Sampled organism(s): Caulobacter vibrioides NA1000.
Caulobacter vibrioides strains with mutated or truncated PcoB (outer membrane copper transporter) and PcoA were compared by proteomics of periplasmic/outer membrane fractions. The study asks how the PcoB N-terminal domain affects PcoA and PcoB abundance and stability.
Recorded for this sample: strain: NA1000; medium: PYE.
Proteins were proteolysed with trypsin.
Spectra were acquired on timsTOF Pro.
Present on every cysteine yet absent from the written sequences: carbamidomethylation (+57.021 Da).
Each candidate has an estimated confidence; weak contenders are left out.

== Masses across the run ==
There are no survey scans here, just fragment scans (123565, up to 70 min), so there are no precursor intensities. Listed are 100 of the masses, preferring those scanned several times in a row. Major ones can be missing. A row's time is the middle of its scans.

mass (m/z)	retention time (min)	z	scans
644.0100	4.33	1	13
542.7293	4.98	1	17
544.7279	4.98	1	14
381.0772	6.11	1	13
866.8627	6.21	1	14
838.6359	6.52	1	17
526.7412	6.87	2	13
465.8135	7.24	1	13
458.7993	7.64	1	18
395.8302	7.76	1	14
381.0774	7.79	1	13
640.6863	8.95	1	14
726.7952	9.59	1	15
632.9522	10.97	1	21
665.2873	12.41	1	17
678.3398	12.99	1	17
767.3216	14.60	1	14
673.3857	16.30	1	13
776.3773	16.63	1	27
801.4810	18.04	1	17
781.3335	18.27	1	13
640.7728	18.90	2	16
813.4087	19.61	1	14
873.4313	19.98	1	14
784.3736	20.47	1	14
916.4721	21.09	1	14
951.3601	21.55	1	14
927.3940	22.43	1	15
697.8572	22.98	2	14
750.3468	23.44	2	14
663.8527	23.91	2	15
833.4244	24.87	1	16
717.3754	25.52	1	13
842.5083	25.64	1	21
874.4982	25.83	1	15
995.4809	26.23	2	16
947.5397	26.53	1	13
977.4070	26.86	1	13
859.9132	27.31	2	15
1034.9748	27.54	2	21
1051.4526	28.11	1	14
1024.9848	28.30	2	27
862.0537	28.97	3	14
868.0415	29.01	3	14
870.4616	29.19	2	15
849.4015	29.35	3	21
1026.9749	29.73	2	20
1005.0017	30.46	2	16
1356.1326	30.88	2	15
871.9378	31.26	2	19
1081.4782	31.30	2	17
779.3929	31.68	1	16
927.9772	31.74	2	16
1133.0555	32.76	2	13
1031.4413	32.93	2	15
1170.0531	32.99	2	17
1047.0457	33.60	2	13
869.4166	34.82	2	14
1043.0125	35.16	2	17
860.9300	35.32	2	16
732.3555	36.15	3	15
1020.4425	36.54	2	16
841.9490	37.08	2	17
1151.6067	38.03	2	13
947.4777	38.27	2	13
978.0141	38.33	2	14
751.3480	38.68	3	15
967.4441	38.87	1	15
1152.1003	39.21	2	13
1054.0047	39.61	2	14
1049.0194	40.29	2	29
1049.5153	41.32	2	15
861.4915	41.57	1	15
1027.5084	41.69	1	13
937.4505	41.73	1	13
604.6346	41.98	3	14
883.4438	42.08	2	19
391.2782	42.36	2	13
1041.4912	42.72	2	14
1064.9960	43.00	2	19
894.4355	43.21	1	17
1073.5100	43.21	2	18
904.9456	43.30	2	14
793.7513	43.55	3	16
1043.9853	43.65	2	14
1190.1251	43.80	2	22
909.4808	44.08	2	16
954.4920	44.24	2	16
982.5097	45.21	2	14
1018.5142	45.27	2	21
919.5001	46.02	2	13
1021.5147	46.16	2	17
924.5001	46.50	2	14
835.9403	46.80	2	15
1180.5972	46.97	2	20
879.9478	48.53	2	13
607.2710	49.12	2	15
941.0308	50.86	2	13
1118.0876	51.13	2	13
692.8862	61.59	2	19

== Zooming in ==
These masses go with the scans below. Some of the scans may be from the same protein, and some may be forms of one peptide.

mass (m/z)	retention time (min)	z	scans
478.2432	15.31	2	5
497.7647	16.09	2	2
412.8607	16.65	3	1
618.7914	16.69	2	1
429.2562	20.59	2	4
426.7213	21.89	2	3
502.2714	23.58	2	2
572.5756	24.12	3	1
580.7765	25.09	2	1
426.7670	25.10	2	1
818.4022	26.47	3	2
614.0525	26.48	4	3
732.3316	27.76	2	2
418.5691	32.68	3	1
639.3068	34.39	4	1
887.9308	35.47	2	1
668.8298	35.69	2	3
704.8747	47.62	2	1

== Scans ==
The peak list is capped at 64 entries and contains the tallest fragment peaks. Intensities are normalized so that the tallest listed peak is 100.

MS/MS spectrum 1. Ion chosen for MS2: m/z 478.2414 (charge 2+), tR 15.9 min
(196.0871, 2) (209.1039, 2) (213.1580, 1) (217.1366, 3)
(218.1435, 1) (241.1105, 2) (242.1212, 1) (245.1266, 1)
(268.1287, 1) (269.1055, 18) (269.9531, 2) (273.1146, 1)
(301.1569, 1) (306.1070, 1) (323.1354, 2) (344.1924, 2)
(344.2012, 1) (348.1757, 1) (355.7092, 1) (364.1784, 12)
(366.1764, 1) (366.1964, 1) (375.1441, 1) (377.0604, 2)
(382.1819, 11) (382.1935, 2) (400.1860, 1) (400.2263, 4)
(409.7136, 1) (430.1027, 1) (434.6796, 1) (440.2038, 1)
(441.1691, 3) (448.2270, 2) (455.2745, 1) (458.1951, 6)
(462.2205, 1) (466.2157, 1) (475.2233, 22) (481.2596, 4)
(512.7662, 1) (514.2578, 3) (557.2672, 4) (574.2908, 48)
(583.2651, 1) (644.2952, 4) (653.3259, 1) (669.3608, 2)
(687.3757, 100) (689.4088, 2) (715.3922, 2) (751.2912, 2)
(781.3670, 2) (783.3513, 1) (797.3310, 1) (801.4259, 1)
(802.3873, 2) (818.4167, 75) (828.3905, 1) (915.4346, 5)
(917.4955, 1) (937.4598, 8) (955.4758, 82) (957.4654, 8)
Peak identities: 213.1580 [int. IV]; 241.1105 [a_2]; 269.1055 [b_2]; 273.1146 [y_2-NH3]; 344.1924 [y_6^2]; 344.2012 [int. MIV]; 364.1784 [b_3-H2O]; 382.1819 [b_7-H2O^2]; 382.1935 [b_3]; 400.1860 [y_3-H2O]; 409.7136 [y_7^2]; 458.1951 [y_4-NH3]; 475.2233 [y_4]; 481.2596 [b_4]; 557.2672 [y_5-NH3]; 574.2908 [y_5]; 669.3608 [y_6-H2O]; 687.3757 [y_6]; 781.3670 [b_7]; 818.4167 [y_7]; 955.4758 [prec]
Top hit: HMIVGQDR
Estimated confidence: 0.99
Protein: LacI-family transcriptional regulator (CCNA_01556, A0A0H3C7Q7)

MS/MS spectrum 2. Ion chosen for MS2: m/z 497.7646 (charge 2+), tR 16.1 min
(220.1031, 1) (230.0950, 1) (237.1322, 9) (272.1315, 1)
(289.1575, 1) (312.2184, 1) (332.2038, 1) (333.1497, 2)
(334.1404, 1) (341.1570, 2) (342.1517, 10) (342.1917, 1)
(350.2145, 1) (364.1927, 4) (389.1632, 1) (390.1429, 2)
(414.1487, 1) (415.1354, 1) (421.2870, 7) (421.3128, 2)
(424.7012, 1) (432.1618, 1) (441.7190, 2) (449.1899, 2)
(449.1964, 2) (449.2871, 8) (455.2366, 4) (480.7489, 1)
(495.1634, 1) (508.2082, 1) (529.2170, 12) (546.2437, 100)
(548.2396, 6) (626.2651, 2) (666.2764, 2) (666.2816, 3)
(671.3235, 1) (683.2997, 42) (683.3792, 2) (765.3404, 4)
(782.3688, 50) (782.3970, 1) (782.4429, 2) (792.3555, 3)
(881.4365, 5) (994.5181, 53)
Peak identities: 237.1322 [int. VH]; 272.1315 [y_2-NH3]; 289.1575 [y_2]; 342.1517 [y_5^2]; 421.2870 [a_4]; 432.1618 [y_3-NH3]; 449.1899 [y_3]; 449.2871 [b_4]; 529.2170 [y_4-NH3]; 546.2437 [y_4]; 666.2764 [y_5-NH3]; 683.2997 [y_5]; 765.3404 [y_6-NH3]; 782.3688 [y_6]; 881.4365 [y_7]; 994.5181 [prec]
Top hit: LVVHPCNR
Estimated confidence: 0.99
Protein: LacI-family transcriptional regulator (CCNA_01556, A0A0H3C7Q7)

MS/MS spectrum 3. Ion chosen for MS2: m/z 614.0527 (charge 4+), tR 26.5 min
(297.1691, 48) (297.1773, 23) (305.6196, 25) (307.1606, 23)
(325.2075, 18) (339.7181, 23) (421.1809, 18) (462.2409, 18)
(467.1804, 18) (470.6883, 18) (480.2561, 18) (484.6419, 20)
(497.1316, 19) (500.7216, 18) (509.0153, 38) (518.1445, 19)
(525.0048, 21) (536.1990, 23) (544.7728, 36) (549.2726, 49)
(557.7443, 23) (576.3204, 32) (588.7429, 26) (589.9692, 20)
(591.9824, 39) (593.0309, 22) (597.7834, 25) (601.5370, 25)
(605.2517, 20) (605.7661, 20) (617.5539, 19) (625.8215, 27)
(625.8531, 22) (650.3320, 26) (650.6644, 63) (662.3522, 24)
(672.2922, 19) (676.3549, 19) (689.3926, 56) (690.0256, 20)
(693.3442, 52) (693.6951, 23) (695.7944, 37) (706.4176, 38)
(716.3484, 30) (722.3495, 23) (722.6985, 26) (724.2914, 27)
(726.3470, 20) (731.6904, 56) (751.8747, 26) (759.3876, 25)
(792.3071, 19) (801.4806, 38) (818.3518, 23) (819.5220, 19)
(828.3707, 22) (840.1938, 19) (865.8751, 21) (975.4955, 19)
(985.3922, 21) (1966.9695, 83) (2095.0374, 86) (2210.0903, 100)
Peak identities: 297.1773 [b_5^2]; 421.1809 [int. GEHP]; 462.2409 [b_4-H2O]; 480.2561 [b_4]; 576.3204 [b_5-NH3]; 589.9692 [b_15^3]; 625.8215 [b_11-NH3^2]; 689.3926 [b_6-NH3]; 706.4176 [b_6]; 819.5220 [b_7]; 865.8751 [y_15-NH3^2]; 975.4955 [b_17-NH3^2]; 1966.9695 [b_17]; 2095.0374 [b_18]
Top hit: QLTHLLIYNNGEHPHQAQNPE
Estimated confidence: 0.30
Protein: Large ribosomal subunit protein uL13 (rplM, A0A0H3C7X8), if the peptide is right

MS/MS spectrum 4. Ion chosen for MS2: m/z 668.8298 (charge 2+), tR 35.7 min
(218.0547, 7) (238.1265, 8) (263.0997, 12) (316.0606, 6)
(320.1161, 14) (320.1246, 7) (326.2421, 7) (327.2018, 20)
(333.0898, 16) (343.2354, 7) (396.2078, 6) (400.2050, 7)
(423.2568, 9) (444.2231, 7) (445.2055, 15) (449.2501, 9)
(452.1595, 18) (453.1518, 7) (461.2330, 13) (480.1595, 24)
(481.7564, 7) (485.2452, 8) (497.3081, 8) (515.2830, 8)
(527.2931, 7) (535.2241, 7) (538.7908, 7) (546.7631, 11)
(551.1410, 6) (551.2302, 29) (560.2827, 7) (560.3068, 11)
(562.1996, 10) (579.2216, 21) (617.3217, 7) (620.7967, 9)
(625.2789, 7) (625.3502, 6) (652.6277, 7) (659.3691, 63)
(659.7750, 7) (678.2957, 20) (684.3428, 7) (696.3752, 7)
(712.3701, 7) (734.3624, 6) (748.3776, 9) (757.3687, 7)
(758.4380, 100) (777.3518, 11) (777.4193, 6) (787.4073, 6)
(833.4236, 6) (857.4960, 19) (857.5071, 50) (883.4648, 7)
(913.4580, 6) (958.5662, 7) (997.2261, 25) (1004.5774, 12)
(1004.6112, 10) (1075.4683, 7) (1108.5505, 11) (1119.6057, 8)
Peak identities: 320.1246 [int. GDF]; 327.2018 [int. VIN]; 333.0898 [b_3]; 452.1595 [a_4]; 480.1595 [b_4]; 551.2302 [a_5]; 560.3068 [y_5]; 579.2216 [b_5]; 659.3691 [y_6]; 678.2957 [b_6]; 758.4380 [y_7]; 777.3518 [b_7]; 857.5071 [y_8]; 1004.5774 [y_9]; 1119.6057 [y_10]
Top hit: CGDFVVVINADK
Estimated confidence: 0.99
Protein: Large ribosomal subunit protein uL13 (rplM, A0A0H3C7X8)

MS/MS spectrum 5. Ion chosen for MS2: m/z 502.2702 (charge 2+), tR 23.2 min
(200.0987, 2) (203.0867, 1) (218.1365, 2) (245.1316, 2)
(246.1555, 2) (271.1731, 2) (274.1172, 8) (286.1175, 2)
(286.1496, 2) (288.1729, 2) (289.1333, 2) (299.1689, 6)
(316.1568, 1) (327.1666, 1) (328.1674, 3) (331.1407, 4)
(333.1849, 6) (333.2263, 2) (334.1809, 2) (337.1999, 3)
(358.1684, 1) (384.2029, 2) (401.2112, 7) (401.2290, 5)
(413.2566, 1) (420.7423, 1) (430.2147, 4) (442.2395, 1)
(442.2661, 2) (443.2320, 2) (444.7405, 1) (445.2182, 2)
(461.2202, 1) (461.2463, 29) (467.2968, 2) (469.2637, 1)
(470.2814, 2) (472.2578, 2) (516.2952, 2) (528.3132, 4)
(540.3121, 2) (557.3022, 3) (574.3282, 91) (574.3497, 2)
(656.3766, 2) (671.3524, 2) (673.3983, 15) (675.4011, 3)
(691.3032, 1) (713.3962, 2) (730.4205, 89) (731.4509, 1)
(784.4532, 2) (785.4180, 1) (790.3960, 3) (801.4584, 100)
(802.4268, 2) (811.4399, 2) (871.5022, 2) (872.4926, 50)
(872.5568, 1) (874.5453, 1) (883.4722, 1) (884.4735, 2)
Peak identities: 203.0867 [b_2]; 246.1555 [y_2]; 274.1172 [b_3]; 299.1689 [int. AAGV]; 316.1568 [y_3-NH3]; 331.1407 [b_4]; 333.1849 [y_3]; 337.1999 [y_6^2]; 401.2290 [y_8^2]; 430.2147 [b_5]; 443.2320 [y_4-H2O]; 461.2463 [y_4]; 557.3022 [y_5-NH3]; 574.3282 [y_5]; 656.3766 [y_6-NH3]; 671.3524 [b_7]; 673.3983 [y_6]; 713.3962 [y_7-NH3]; 730.4205 [y_7]; 801.4584 [y_8]; 872.4926 [y_9]
Top hit: MAAGVLQSAR
Estimated confidence: 0.99
Protein: LacI-family transcriptional regulator (CCNA_01556, A0A0H3C7Q7)

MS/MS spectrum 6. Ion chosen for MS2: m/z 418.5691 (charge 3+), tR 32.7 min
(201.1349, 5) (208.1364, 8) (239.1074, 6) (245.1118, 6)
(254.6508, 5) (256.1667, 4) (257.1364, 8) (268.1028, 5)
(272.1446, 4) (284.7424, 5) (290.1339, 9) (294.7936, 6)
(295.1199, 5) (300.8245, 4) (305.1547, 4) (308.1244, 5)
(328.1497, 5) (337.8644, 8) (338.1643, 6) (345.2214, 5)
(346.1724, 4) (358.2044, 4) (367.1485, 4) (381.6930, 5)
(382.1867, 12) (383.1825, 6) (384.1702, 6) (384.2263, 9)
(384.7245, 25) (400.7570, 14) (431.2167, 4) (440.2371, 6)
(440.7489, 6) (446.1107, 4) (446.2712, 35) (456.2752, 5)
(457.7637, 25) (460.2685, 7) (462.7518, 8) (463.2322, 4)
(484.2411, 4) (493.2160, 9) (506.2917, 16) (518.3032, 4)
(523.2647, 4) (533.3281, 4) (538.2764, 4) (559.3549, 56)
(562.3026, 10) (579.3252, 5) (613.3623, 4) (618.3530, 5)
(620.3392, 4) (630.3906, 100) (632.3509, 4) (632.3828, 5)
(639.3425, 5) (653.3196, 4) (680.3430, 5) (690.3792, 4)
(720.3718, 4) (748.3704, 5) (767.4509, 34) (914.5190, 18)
Peak identities: 256.1667 [int. AIA]; 337.8644 [y_9^3]; 358.2044 [y_3-NH3]; 382.1867 [int. PFH]; 384.2263 [y_7^2]; 440.2371 [b_8^2]; 446.2712 [y_4]; 457.7637 [y_8^2]; 506.2917 [y_9^2]; 559.3549 [y_5]; 562.3026 [y_10-NH3^2]; 613.3623 [y_6-NH3]; 630.3906 [y_6]; 767.4509 [y_7]; 914.5190 [y_8]
Top hit: IEPFHAIAISR
Estimated confidence: 0.99
Protein: Aminotransferase (CCNA_02539, A0A0H3CCD5)

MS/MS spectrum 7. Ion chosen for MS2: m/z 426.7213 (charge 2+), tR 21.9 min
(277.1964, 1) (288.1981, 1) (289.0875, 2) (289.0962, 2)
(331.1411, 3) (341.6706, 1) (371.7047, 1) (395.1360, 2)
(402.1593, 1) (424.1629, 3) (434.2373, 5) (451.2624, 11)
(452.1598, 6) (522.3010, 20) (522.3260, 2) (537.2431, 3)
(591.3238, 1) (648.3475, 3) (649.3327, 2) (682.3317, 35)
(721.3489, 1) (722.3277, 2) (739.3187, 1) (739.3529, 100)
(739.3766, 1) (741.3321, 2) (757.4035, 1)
Peak identities: 288.1981 [y_2]; 289.0962 [int. GCA]; 331.1411 [b_3]; 341.6706 [y_5^2]; 395.1360 [int. CAY]; 434.2373 [y_3-NH3]; 451.2624 [y_3]; 452.1598 [int. GCAY]; 522.3010 [y_4]; 682.3317 [y_5]; 722.3277 [y_6-NH3]; 739.3529 [y_6]
Top hit: IGCAYIR
Estimated confidence: 0.99
Protein: LacI-family transcriptional regulator (CCNA_01556, A0A0H3C7Q7)

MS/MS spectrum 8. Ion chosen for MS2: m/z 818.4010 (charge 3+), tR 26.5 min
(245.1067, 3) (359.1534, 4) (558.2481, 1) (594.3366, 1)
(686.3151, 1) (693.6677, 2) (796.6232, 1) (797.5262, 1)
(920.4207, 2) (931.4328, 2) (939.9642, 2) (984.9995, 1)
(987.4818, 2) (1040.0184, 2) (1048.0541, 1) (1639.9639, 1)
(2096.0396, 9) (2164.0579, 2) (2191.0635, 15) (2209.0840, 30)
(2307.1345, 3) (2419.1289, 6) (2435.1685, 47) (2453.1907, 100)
Peak identities: 359.1534 [y_3]; 558.2481 [y_5]; 686.3151 [y_6]; 920.4207 [y_8]; 939.9642 [b_16-NH3^2]; 987.4818 [y_17^2]; 2191.0635 [b_19-H2O]; 2209.0840 [b_19]; 2307.1345 [y_20-H2O]; 2453.1907 [prec]
Top hit: QLTHLLIYNNGEHPHQAQNPE
Estimated confidence: 0.90
Protein: Large ribosomal subunit protein uL13 (rplM, A0A0H3C7X8)

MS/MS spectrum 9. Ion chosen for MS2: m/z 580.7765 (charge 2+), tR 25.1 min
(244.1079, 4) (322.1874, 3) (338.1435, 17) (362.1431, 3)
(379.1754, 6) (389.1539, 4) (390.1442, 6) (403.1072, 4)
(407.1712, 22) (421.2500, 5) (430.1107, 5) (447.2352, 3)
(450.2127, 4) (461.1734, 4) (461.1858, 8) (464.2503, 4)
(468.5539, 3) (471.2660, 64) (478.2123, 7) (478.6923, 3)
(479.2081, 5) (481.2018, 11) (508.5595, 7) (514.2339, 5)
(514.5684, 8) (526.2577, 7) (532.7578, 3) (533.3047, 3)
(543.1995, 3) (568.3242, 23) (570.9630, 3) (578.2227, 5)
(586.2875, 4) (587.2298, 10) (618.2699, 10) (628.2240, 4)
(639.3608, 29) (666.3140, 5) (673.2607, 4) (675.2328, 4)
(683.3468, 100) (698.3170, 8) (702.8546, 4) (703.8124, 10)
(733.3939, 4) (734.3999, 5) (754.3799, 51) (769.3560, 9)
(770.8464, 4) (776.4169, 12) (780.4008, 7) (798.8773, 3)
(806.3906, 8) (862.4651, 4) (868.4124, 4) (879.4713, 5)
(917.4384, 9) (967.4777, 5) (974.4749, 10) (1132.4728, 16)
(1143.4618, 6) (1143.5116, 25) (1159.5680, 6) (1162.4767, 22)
Peak identities: 244.1079 [b_2]; 379.1754 [a_3]; 389.1539 [b_3-H2O]; 407.1712 [b_3]; 450.2127 [a_4]; 471.2660 [y_4]; 478.2123 [b_4]; 586.2875 [y_5]; 666.3140 [y_6-NH3]; 683.3468 [y_6]; 754.3799 [y_7]; 917.4384 [y_8]; 974.4749 [y_9]
Top hit: WGYAPDPQAR
Estimated confidence: 0.99
Protein: LacI-family transcriptional regulator (CCNA_01556, A0A0H3C7Q7)

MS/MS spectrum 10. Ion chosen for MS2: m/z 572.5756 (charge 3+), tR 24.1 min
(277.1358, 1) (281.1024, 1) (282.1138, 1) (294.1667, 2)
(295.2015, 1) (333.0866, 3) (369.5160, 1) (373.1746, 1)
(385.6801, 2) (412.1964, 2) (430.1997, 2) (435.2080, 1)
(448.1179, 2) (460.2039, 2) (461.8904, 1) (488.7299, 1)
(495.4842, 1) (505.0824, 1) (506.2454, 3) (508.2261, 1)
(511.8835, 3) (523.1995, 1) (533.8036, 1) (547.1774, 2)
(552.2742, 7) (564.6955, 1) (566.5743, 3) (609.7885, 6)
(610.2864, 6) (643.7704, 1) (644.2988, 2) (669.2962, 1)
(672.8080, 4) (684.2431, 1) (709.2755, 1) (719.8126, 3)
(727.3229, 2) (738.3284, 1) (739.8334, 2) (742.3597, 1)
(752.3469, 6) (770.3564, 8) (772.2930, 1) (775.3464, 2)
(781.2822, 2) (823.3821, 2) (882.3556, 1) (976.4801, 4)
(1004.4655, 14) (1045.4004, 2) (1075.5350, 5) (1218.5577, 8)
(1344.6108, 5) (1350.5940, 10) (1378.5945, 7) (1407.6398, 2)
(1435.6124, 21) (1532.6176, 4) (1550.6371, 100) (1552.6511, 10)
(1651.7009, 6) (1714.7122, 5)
Peak identities: 294.1667 [b_2]; 333.0866 [int. DCG]; 385.6801 [b_6^2]; 506.2454 [b_4]; 552.2742 [b_9^2]; 566.5743 [prec-H2O^3]; 609.7885 [b_10^2]; 610.2864 [b_10^2 isotope]; 742.3597 [a_6]; 752.3469 [b_6-H2O]; 770.3564 [b_6]; 1004.4655 [b_8]; 1218.5577 [b_10]; 1350.5940 [a_11]; 1378.5945 [b_11]; 1435.6124 [b_12]; 1532.6176 [b_13-H2O]; 1550.6371 [b_13]
Top hit: HRPDYTPHVDCGDF
Estimated confidence: 0.99
Protein: Large ribosomal subunit protein uL13 (rplM, A0A0H3C7X8)

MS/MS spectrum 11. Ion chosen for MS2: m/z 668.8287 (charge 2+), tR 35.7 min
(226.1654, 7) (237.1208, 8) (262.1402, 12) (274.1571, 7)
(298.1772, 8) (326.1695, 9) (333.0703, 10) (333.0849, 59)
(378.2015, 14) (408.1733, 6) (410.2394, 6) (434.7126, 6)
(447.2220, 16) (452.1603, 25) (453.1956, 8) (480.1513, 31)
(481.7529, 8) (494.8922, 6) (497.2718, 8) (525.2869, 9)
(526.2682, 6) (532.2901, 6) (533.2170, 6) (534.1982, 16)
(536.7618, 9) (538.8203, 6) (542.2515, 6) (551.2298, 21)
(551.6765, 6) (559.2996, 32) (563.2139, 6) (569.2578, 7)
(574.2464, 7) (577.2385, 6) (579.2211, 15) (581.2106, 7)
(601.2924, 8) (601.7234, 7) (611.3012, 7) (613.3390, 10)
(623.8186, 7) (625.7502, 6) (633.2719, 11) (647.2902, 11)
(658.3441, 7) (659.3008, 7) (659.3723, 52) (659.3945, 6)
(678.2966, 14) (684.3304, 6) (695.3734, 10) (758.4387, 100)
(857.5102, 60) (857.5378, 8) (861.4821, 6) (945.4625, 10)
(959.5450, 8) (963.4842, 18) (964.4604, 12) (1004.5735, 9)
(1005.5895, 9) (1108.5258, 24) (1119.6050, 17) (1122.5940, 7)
The same precursor as scan 4 and at about the same time. Shared peaks include scan 4's b_4, b_5, b_6, y_6, y_7, y_8, y_9 and y_10.
Peak identities: 262.1402 [y_2]; 333.0849 [b_3]; 447.2220 [y_4]; 452.1603 [a_4]; 480.1513 [b_4]; 551.2298 [a_5]; 579.2211 [b_5]; 659.3723 [y_6]; 678.2966 [b_6]; 758.4387 [y_7]; 857.5102 [y_8]; 1004.5735 [y_9]; 1119.6050 [y_10]
Top hit: CGDFVVVINADK
Estimated confidence: 0.99
Protein: Large ribosomal subunit protein uL13 (rplM, A0A0H3C7X8)

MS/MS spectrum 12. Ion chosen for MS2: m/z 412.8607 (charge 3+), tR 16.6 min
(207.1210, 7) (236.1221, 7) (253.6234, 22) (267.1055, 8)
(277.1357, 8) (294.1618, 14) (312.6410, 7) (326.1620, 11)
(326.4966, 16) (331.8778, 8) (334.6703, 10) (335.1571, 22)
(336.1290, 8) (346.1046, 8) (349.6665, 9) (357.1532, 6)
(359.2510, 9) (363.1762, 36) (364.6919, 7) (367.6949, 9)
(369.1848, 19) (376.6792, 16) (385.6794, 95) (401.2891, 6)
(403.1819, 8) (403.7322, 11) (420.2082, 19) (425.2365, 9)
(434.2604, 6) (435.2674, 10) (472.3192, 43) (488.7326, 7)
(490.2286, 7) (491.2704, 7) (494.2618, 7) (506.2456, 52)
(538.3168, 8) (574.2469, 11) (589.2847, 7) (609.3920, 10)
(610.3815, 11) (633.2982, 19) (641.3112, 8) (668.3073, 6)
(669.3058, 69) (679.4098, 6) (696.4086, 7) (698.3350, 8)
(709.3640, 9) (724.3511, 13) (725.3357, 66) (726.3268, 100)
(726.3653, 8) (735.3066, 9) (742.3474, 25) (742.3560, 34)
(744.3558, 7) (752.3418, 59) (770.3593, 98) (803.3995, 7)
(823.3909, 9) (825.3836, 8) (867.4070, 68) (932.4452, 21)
Compared with scan 10, the neutral mass is about 479.14 Da lighter. The peaks in common include that scan's b_2, b_4, b_6 and b_6^2.
Peak identities: 253.6234 [b_4^2]; 277.1357 [b_2-NH3]; 294.1618 [b_2]; 335.1571 [b_5^2]; 369.1848 [int. RPD]; 376.6792 [b_6-H2O^2]; 385.6794 [b_6^2]; 506.2456 [b_4]; 574.2469 [int. PDYTP]; 641.3112 [a_5]; 669.3058 [b_5]; 742.3560 [a_6]; 752.3418 [b_6-H2O]; 770.3593 [b_6]; 867.4070 [b_7]
Top hit: HRPDYTPHVD
Estimated confidence: 0.85
Protein: Large ribosomal subunit protein uL13 (rplM, A0A0H3C7X8)

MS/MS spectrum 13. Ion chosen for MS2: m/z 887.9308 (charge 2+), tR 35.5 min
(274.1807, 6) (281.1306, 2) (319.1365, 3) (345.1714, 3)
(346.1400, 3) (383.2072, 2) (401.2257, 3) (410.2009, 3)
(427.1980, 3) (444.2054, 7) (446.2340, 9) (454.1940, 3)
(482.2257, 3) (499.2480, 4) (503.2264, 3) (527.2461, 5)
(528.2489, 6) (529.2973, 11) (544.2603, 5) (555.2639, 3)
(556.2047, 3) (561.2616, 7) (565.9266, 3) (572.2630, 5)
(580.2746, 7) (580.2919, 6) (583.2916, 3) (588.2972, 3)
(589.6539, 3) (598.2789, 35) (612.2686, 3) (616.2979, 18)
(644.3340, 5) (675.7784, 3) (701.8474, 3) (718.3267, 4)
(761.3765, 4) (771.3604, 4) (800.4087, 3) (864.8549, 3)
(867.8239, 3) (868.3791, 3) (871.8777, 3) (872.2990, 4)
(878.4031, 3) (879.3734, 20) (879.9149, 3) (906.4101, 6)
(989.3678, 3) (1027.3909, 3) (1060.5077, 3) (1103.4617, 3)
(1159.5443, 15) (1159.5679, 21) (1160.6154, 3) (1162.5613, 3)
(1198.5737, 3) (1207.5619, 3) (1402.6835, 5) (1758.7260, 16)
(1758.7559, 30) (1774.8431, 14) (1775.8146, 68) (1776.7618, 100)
Peak identities: 444.2054 [b_5]; 527.2461 [b_6-H2O]; 529.2973 [y_5]; 580.2919 [y_11^2]; 588.2972 [a_7]; 598.2789 [b_7-H2O]; 616.2979 [b_7]; 644.3340 [y_6]; 701.8474 [y_14^2]; 906.4101 [y_8]; 1159.5679 [y_11]; 1402.6835 [y_14]; 1774.8431 [prec]
Top hit: DTGVATAPGVDFDPVEGK
Estimated confidence: 0.90
Protein: Aminotransferase (CCNA_02539, A0A0H3CCD5)

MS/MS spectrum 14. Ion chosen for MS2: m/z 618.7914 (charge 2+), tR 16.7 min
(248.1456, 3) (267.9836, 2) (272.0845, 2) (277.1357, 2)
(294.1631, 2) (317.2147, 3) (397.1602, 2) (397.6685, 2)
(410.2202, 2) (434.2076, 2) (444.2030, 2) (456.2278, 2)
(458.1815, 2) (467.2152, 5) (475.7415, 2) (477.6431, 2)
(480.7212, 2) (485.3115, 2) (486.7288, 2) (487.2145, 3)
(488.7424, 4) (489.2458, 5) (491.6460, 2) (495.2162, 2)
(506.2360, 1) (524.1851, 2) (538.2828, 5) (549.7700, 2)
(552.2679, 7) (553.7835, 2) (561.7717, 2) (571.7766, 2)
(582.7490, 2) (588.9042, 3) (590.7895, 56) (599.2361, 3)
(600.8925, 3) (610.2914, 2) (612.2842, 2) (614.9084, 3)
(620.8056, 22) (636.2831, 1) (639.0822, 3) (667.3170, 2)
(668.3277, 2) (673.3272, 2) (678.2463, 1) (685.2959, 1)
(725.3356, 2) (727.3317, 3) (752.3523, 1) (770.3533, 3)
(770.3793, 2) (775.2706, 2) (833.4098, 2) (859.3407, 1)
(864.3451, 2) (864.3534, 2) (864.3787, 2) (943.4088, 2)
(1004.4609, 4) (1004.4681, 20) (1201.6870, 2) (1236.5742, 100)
The same neutral mass as scan 12, at another charge and at about the same time. The peaks in common include scan 12's b_2, b_4 and b_6.
Peak identities: 277.1357 [b_2-NH3]; 294.1631 [b_2]; 434.2076 [b_7^2]; 467.2152 [y_4]; 506.2360 [b_4]; 552.2679 [b_9^2]; 752.3523 [b_6-H2O]; 770.3533 [b_6]; 943.4088 [y_8]; 1004.4681 [b_8]; 1236.5742 [prec]
Top hit: HRPDYTPHVD
Estimated confidence: 0.75
Protein: Large ribosomal subunit protein uL13 (rplM, A0A0H3C7X8), if the peptide is right

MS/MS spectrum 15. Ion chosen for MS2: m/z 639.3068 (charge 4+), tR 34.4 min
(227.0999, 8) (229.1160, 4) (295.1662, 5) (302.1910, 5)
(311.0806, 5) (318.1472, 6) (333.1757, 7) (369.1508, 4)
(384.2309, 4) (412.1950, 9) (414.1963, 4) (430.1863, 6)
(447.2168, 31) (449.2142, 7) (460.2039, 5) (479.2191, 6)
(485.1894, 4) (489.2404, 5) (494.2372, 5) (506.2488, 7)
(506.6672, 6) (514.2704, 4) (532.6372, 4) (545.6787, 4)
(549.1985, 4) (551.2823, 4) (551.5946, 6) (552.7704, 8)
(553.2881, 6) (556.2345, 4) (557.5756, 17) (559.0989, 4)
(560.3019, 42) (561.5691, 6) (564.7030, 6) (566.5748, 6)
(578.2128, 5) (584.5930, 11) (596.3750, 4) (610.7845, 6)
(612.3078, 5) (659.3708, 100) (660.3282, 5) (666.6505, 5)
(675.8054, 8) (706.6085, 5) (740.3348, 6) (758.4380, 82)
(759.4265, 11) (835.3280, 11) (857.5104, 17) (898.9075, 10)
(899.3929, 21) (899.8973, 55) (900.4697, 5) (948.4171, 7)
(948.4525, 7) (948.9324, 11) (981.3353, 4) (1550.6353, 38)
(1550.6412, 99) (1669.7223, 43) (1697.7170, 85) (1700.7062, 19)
Relative to scan 4, the neutral mass is about 1217.55 Da heavier. The peaks in common include scan 4's y_5, y_6, y_7 and y_8. Shifted by that mass: scan 4's b_3 to 1550.6412 (b_13 here), b_4 to 1697.7170 (b_14 here).
Peak identities: 333.1757 [y_3]; 414.1963 [int. INAD]; 430.1863 [y_4-NH3]; 447.2168 [y_4]; 449.2142 [int. PHVD]; 460.2039 [b_11^3]; 479.2191 [b_12^3]; 506.2488 [b_4]; 560.3019 [y_5]; 566.5748 [b_14^3]; 659.3708 [y_6]; 660.3282 [y_12-NH3^2]; 758.4380 [y_7]; 857.5104 [y_8]; 898.9075 [b_15^2]; 948.4171 [b_16^2]; 1550.6412 [b_13]; 1669.7223 [a_14]; 1697.7170 [b_14]
Top hit: HRPDYTPHVDCGDFVVVINADK
Estimated confidence: 0.90
Protein: Large ribosomal subunit protein uL13 (rplM, A0A0H3C7X8)

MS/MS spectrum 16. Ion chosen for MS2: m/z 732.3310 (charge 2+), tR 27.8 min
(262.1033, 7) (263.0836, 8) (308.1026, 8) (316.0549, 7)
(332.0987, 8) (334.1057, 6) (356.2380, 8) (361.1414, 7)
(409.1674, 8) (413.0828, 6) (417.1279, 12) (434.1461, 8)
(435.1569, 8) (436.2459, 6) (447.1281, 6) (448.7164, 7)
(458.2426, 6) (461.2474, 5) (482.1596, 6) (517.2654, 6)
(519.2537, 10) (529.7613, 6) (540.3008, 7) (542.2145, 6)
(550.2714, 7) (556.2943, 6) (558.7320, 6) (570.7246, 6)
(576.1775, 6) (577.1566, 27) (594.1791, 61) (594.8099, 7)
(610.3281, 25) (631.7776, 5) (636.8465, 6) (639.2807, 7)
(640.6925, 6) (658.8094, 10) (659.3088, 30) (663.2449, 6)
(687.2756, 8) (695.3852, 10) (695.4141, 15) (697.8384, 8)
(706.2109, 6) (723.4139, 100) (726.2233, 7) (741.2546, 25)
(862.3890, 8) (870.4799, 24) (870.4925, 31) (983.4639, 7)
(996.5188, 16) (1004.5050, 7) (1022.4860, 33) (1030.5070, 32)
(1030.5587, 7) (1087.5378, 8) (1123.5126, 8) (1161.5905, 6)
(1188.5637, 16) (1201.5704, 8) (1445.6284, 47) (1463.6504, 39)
Peak identities: 263.0836 [y_2]; 308.1026 [int. FC]; 332.0987 [int. CGN]; 417.1279 [y_4-NH3]; 434.1461 [y_4]; 447.1281 [int. CGND]; 576.1775 [y_5-H2O]; 577.1566 [y_5-NH3]; 594.1791 [y_5]; 610.3281 [b_6]; 631.7776 [y_11-NH3^2]; 658.8094 [b_12^2]; 695.4141 [a_7]; 723.4139 [b_7]; 741.2546 [y_6]; 870.4799 [b_8]; 1030.5070 [b_9]; 1087.5378 [b_10]; 1201.5704 [b_11]; 1463.6504 [prec]
Top hit: SPRPTAIFCGNDE
Estimated confidence: 0.99
Protein: LacI-family transcriptional regulator (CCNA_01556, A0A0H3C7Q7)

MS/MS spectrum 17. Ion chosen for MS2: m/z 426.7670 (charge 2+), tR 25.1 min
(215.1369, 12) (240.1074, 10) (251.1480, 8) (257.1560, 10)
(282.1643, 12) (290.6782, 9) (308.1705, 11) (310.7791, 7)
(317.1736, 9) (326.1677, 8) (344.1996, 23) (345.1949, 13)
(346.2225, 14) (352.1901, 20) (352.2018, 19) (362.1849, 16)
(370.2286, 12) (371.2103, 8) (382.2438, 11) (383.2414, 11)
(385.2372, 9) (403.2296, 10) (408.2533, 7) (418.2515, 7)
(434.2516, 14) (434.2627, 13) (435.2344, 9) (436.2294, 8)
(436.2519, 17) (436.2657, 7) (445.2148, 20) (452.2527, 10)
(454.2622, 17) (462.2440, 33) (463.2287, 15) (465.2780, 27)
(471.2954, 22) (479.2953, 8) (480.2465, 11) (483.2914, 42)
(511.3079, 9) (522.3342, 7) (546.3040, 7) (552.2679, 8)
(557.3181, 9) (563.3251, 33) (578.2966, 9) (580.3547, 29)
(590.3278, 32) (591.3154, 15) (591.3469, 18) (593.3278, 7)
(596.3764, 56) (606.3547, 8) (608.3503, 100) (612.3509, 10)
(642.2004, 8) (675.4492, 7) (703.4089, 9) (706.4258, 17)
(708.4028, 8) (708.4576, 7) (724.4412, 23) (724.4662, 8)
Peak identities: 382.2438 [y_3]; 418.2515 [prec-NH3^2]; 454.2622 [b_4-NH3]; 465.2780 [y_4-H2O]; 471.2954 [b_4]; 483.2914 [y_4]; 580.3547 [a_5]; 596.3764 [y_5]; 608.3503 [b_5]; 706.4258 [y_6-H2O]; 724.4412 [y_6]
Top hit: KQLTHLL
Estimated confidence: 0.98
Protein: Large ribosomal subunit protein uL13 (rplM, A0A0H3C7X8)

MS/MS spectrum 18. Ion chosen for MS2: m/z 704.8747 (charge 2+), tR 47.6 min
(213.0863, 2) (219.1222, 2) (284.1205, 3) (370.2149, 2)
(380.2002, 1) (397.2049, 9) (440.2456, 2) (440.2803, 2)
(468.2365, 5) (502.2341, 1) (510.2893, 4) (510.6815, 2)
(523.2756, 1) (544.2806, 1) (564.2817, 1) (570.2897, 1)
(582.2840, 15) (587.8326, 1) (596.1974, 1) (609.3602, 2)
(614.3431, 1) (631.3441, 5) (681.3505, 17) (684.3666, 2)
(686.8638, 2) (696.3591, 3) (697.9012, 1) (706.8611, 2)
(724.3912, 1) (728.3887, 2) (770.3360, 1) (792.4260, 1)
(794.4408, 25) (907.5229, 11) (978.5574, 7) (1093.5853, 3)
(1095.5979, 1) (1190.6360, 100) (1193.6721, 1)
Peak identities: 213.0863 [int. PD]; 284.1205 [int. APD]; 397.2049 [int. PDAL]; 468.2365 [y_4]; 502.2341 [b_5]; 510.2893 [int. PDALI]; 564.2817 [y_5-H2O]; 582.2840 [y_5]; 609.3602 [int. PDALIV]; 631.3441 [y_12^2]; 681.3505 [y_6]; 696.3591 [prec-NH3^2]; 728.3887 [b_7]; 794.4408 [y_7]; 907.5229 [y_8]; 978.5574 [y_9]; 1093.5853 [y_10]; 1190.6360 [y_11]
Top hit: FAPDALIVNSFSK
Estimated confidence: 0.99
Protein: Aminotransferase (CCNA_02539, A0A0H3CCD5)

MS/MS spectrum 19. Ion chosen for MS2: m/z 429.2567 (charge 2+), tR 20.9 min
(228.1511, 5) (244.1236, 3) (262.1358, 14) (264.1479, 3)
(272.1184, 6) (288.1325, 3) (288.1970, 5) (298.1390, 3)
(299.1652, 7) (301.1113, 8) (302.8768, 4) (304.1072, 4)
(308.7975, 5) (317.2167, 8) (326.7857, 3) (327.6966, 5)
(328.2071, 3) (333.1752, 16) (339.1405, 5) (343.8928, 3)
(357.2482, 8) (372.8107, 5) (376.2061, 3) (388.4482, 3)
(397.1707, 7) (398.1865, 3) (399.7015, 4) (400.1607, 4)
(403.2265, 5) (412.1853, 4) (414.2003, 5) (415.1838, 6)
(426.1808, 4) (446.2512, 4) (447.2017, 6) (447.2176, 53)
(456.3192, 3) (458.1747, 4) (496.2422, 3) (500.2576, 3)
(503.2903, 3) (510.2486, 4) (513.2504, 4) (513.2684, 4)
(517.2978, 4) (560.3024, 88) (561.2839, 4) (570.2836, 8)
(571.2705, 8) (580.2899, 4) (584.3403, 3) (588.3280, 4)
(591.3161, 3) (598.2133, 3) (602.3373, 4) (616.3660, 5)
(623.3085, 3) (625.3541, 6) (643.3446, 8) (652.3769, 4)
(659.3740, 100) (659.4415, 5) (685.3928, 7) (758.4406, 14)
Relative to scan 11, the neutral mass is about 479.14 Da lighter. Recurring here: scan 11's y_2, y_4, y_6 and y_7.
Peak identities: 262.1358 [y_2]; 301.1113 [int. NAD]; 333.1752 [y_3]; 447.2176 [y_4]; 560.3024 [y_5]; 659.3740 [y_6]; 758.4406 [y_7]
Top hit: VVVINADK
Estimated confidence: 0.99
Protein: Large ribosomal subunit protein uL13 (rplM, A0A0H3C7X8)

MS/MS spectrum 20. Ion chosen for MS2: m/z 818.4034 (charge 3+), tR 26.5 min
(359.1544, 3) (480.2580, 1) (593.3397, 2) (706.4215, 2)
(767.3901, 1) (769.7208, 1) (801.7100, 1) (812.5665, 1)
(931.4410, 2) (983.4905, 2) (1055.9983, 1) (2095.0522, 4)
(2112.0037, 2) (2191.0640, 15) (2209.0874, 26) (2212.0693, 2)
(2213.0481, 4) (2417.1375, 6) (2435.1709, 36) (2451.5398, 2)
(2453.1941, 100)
Peak identities: 359.1544 [y_3]; 480.2580 [b_4]; 593.3397 [b_5]; 706.4215 [b_6]; 767.3901 [b_13^2]; 1055.9983 [y_18^2]; 2095.0522 [b_18]; 2191.0640 [b_19-H2O]; 2209.0874 [b_19]; 2212.0693 [y_19]; 2453.1941 [prec]
Top hit: QLTHLLIYNNGEHPHQAQNPE
Estimated confidence: 0.90
Protein: Large ribosomal subunit protein uL13 (rplM, A0A0H3C7X8)

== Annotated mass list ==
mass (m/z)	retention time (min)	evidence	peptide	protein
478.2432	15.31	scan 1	HMIVGQDR	LacI-family transcriptional regulator (A0A0H3C7Q7)
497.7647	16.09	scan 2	LVVHPCNR	LacI-family transcriptional regulator (A0A0H3C7Q7)
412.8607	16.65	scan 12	HRPDYTPHVD	rplM
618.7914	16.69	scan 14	HRPDYTPHVD (uncertain)	rplM, if the peptide is right
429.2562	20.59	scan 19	VVVINADK	rplM
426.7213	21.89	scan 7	IGCAYIR	LacI-family transcriptional regulator (A0A0H3C7Q7)
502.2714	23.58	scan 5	MAAGVLQSAR	LacI-family transcriptional regulator (A0A0H3C7Q7)
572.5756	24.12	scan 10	HRPDYTPHVDCGDF	rplM
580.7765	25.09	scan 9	WGYAPDPQAR	LacI-family transcriptional regulator (A0A0H3C7Q7)
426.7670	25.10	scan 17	KQLTHLL	rplM
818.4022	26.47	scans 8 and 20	QLTHLLIYNNGEHPHQAQNPE	rplM
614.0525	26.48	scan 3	QLTHLLIYNNGEHPHQAQNPE (only a guess)	rplM, if the peptide is right
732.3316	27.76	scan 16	SPRPTAIFCGNDE	LacI-family transcriptional regulator (A0A0H3C7Q7)
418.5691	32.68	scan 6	IEPFHAIAISR	Aminotransferase (A0A0H3CCD5)
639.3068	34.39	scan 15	HRPDYTPHVDCGDFVVVINADK	rplM
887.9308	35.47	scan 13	DTGVATAPGVDFDPVEGK	Aminotransferase (A0A0H3CCD5)
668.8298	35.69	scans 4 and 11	CGDFVVVINADK	rplM
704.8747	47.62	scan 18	FAPDALIVNSFSK	Aminotransferase (A0A0H3CCD5)

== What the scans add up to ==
- Scans 1, 2, 5, 7, 9 and 16: 6 peptides of LacI-family transcriptional regulator (CCNA_01556, A0A0H3C7Q7). These scans cover residues 66-75, 115-122, 162-168, 179-186 and 260-282 of its 357 residues.
- Scans 4, 8, 10, 11, 12, 15, 17, 19 and 20: 7 peptides of Large ribosomal subunit protein uL13 (rplM, A0A0H3C7X8). These scans cover residues 42-63 and 121-142 of its 157 residues. Scans 3 and 14 may belong here too.
- Scans 6, 13 and 18: 3 peptides of Aminotransferase (CCNA_02539, A0A0H3CCD5). These scans cover residues 5-15, 211-223 and 331-348 of its 381 residues.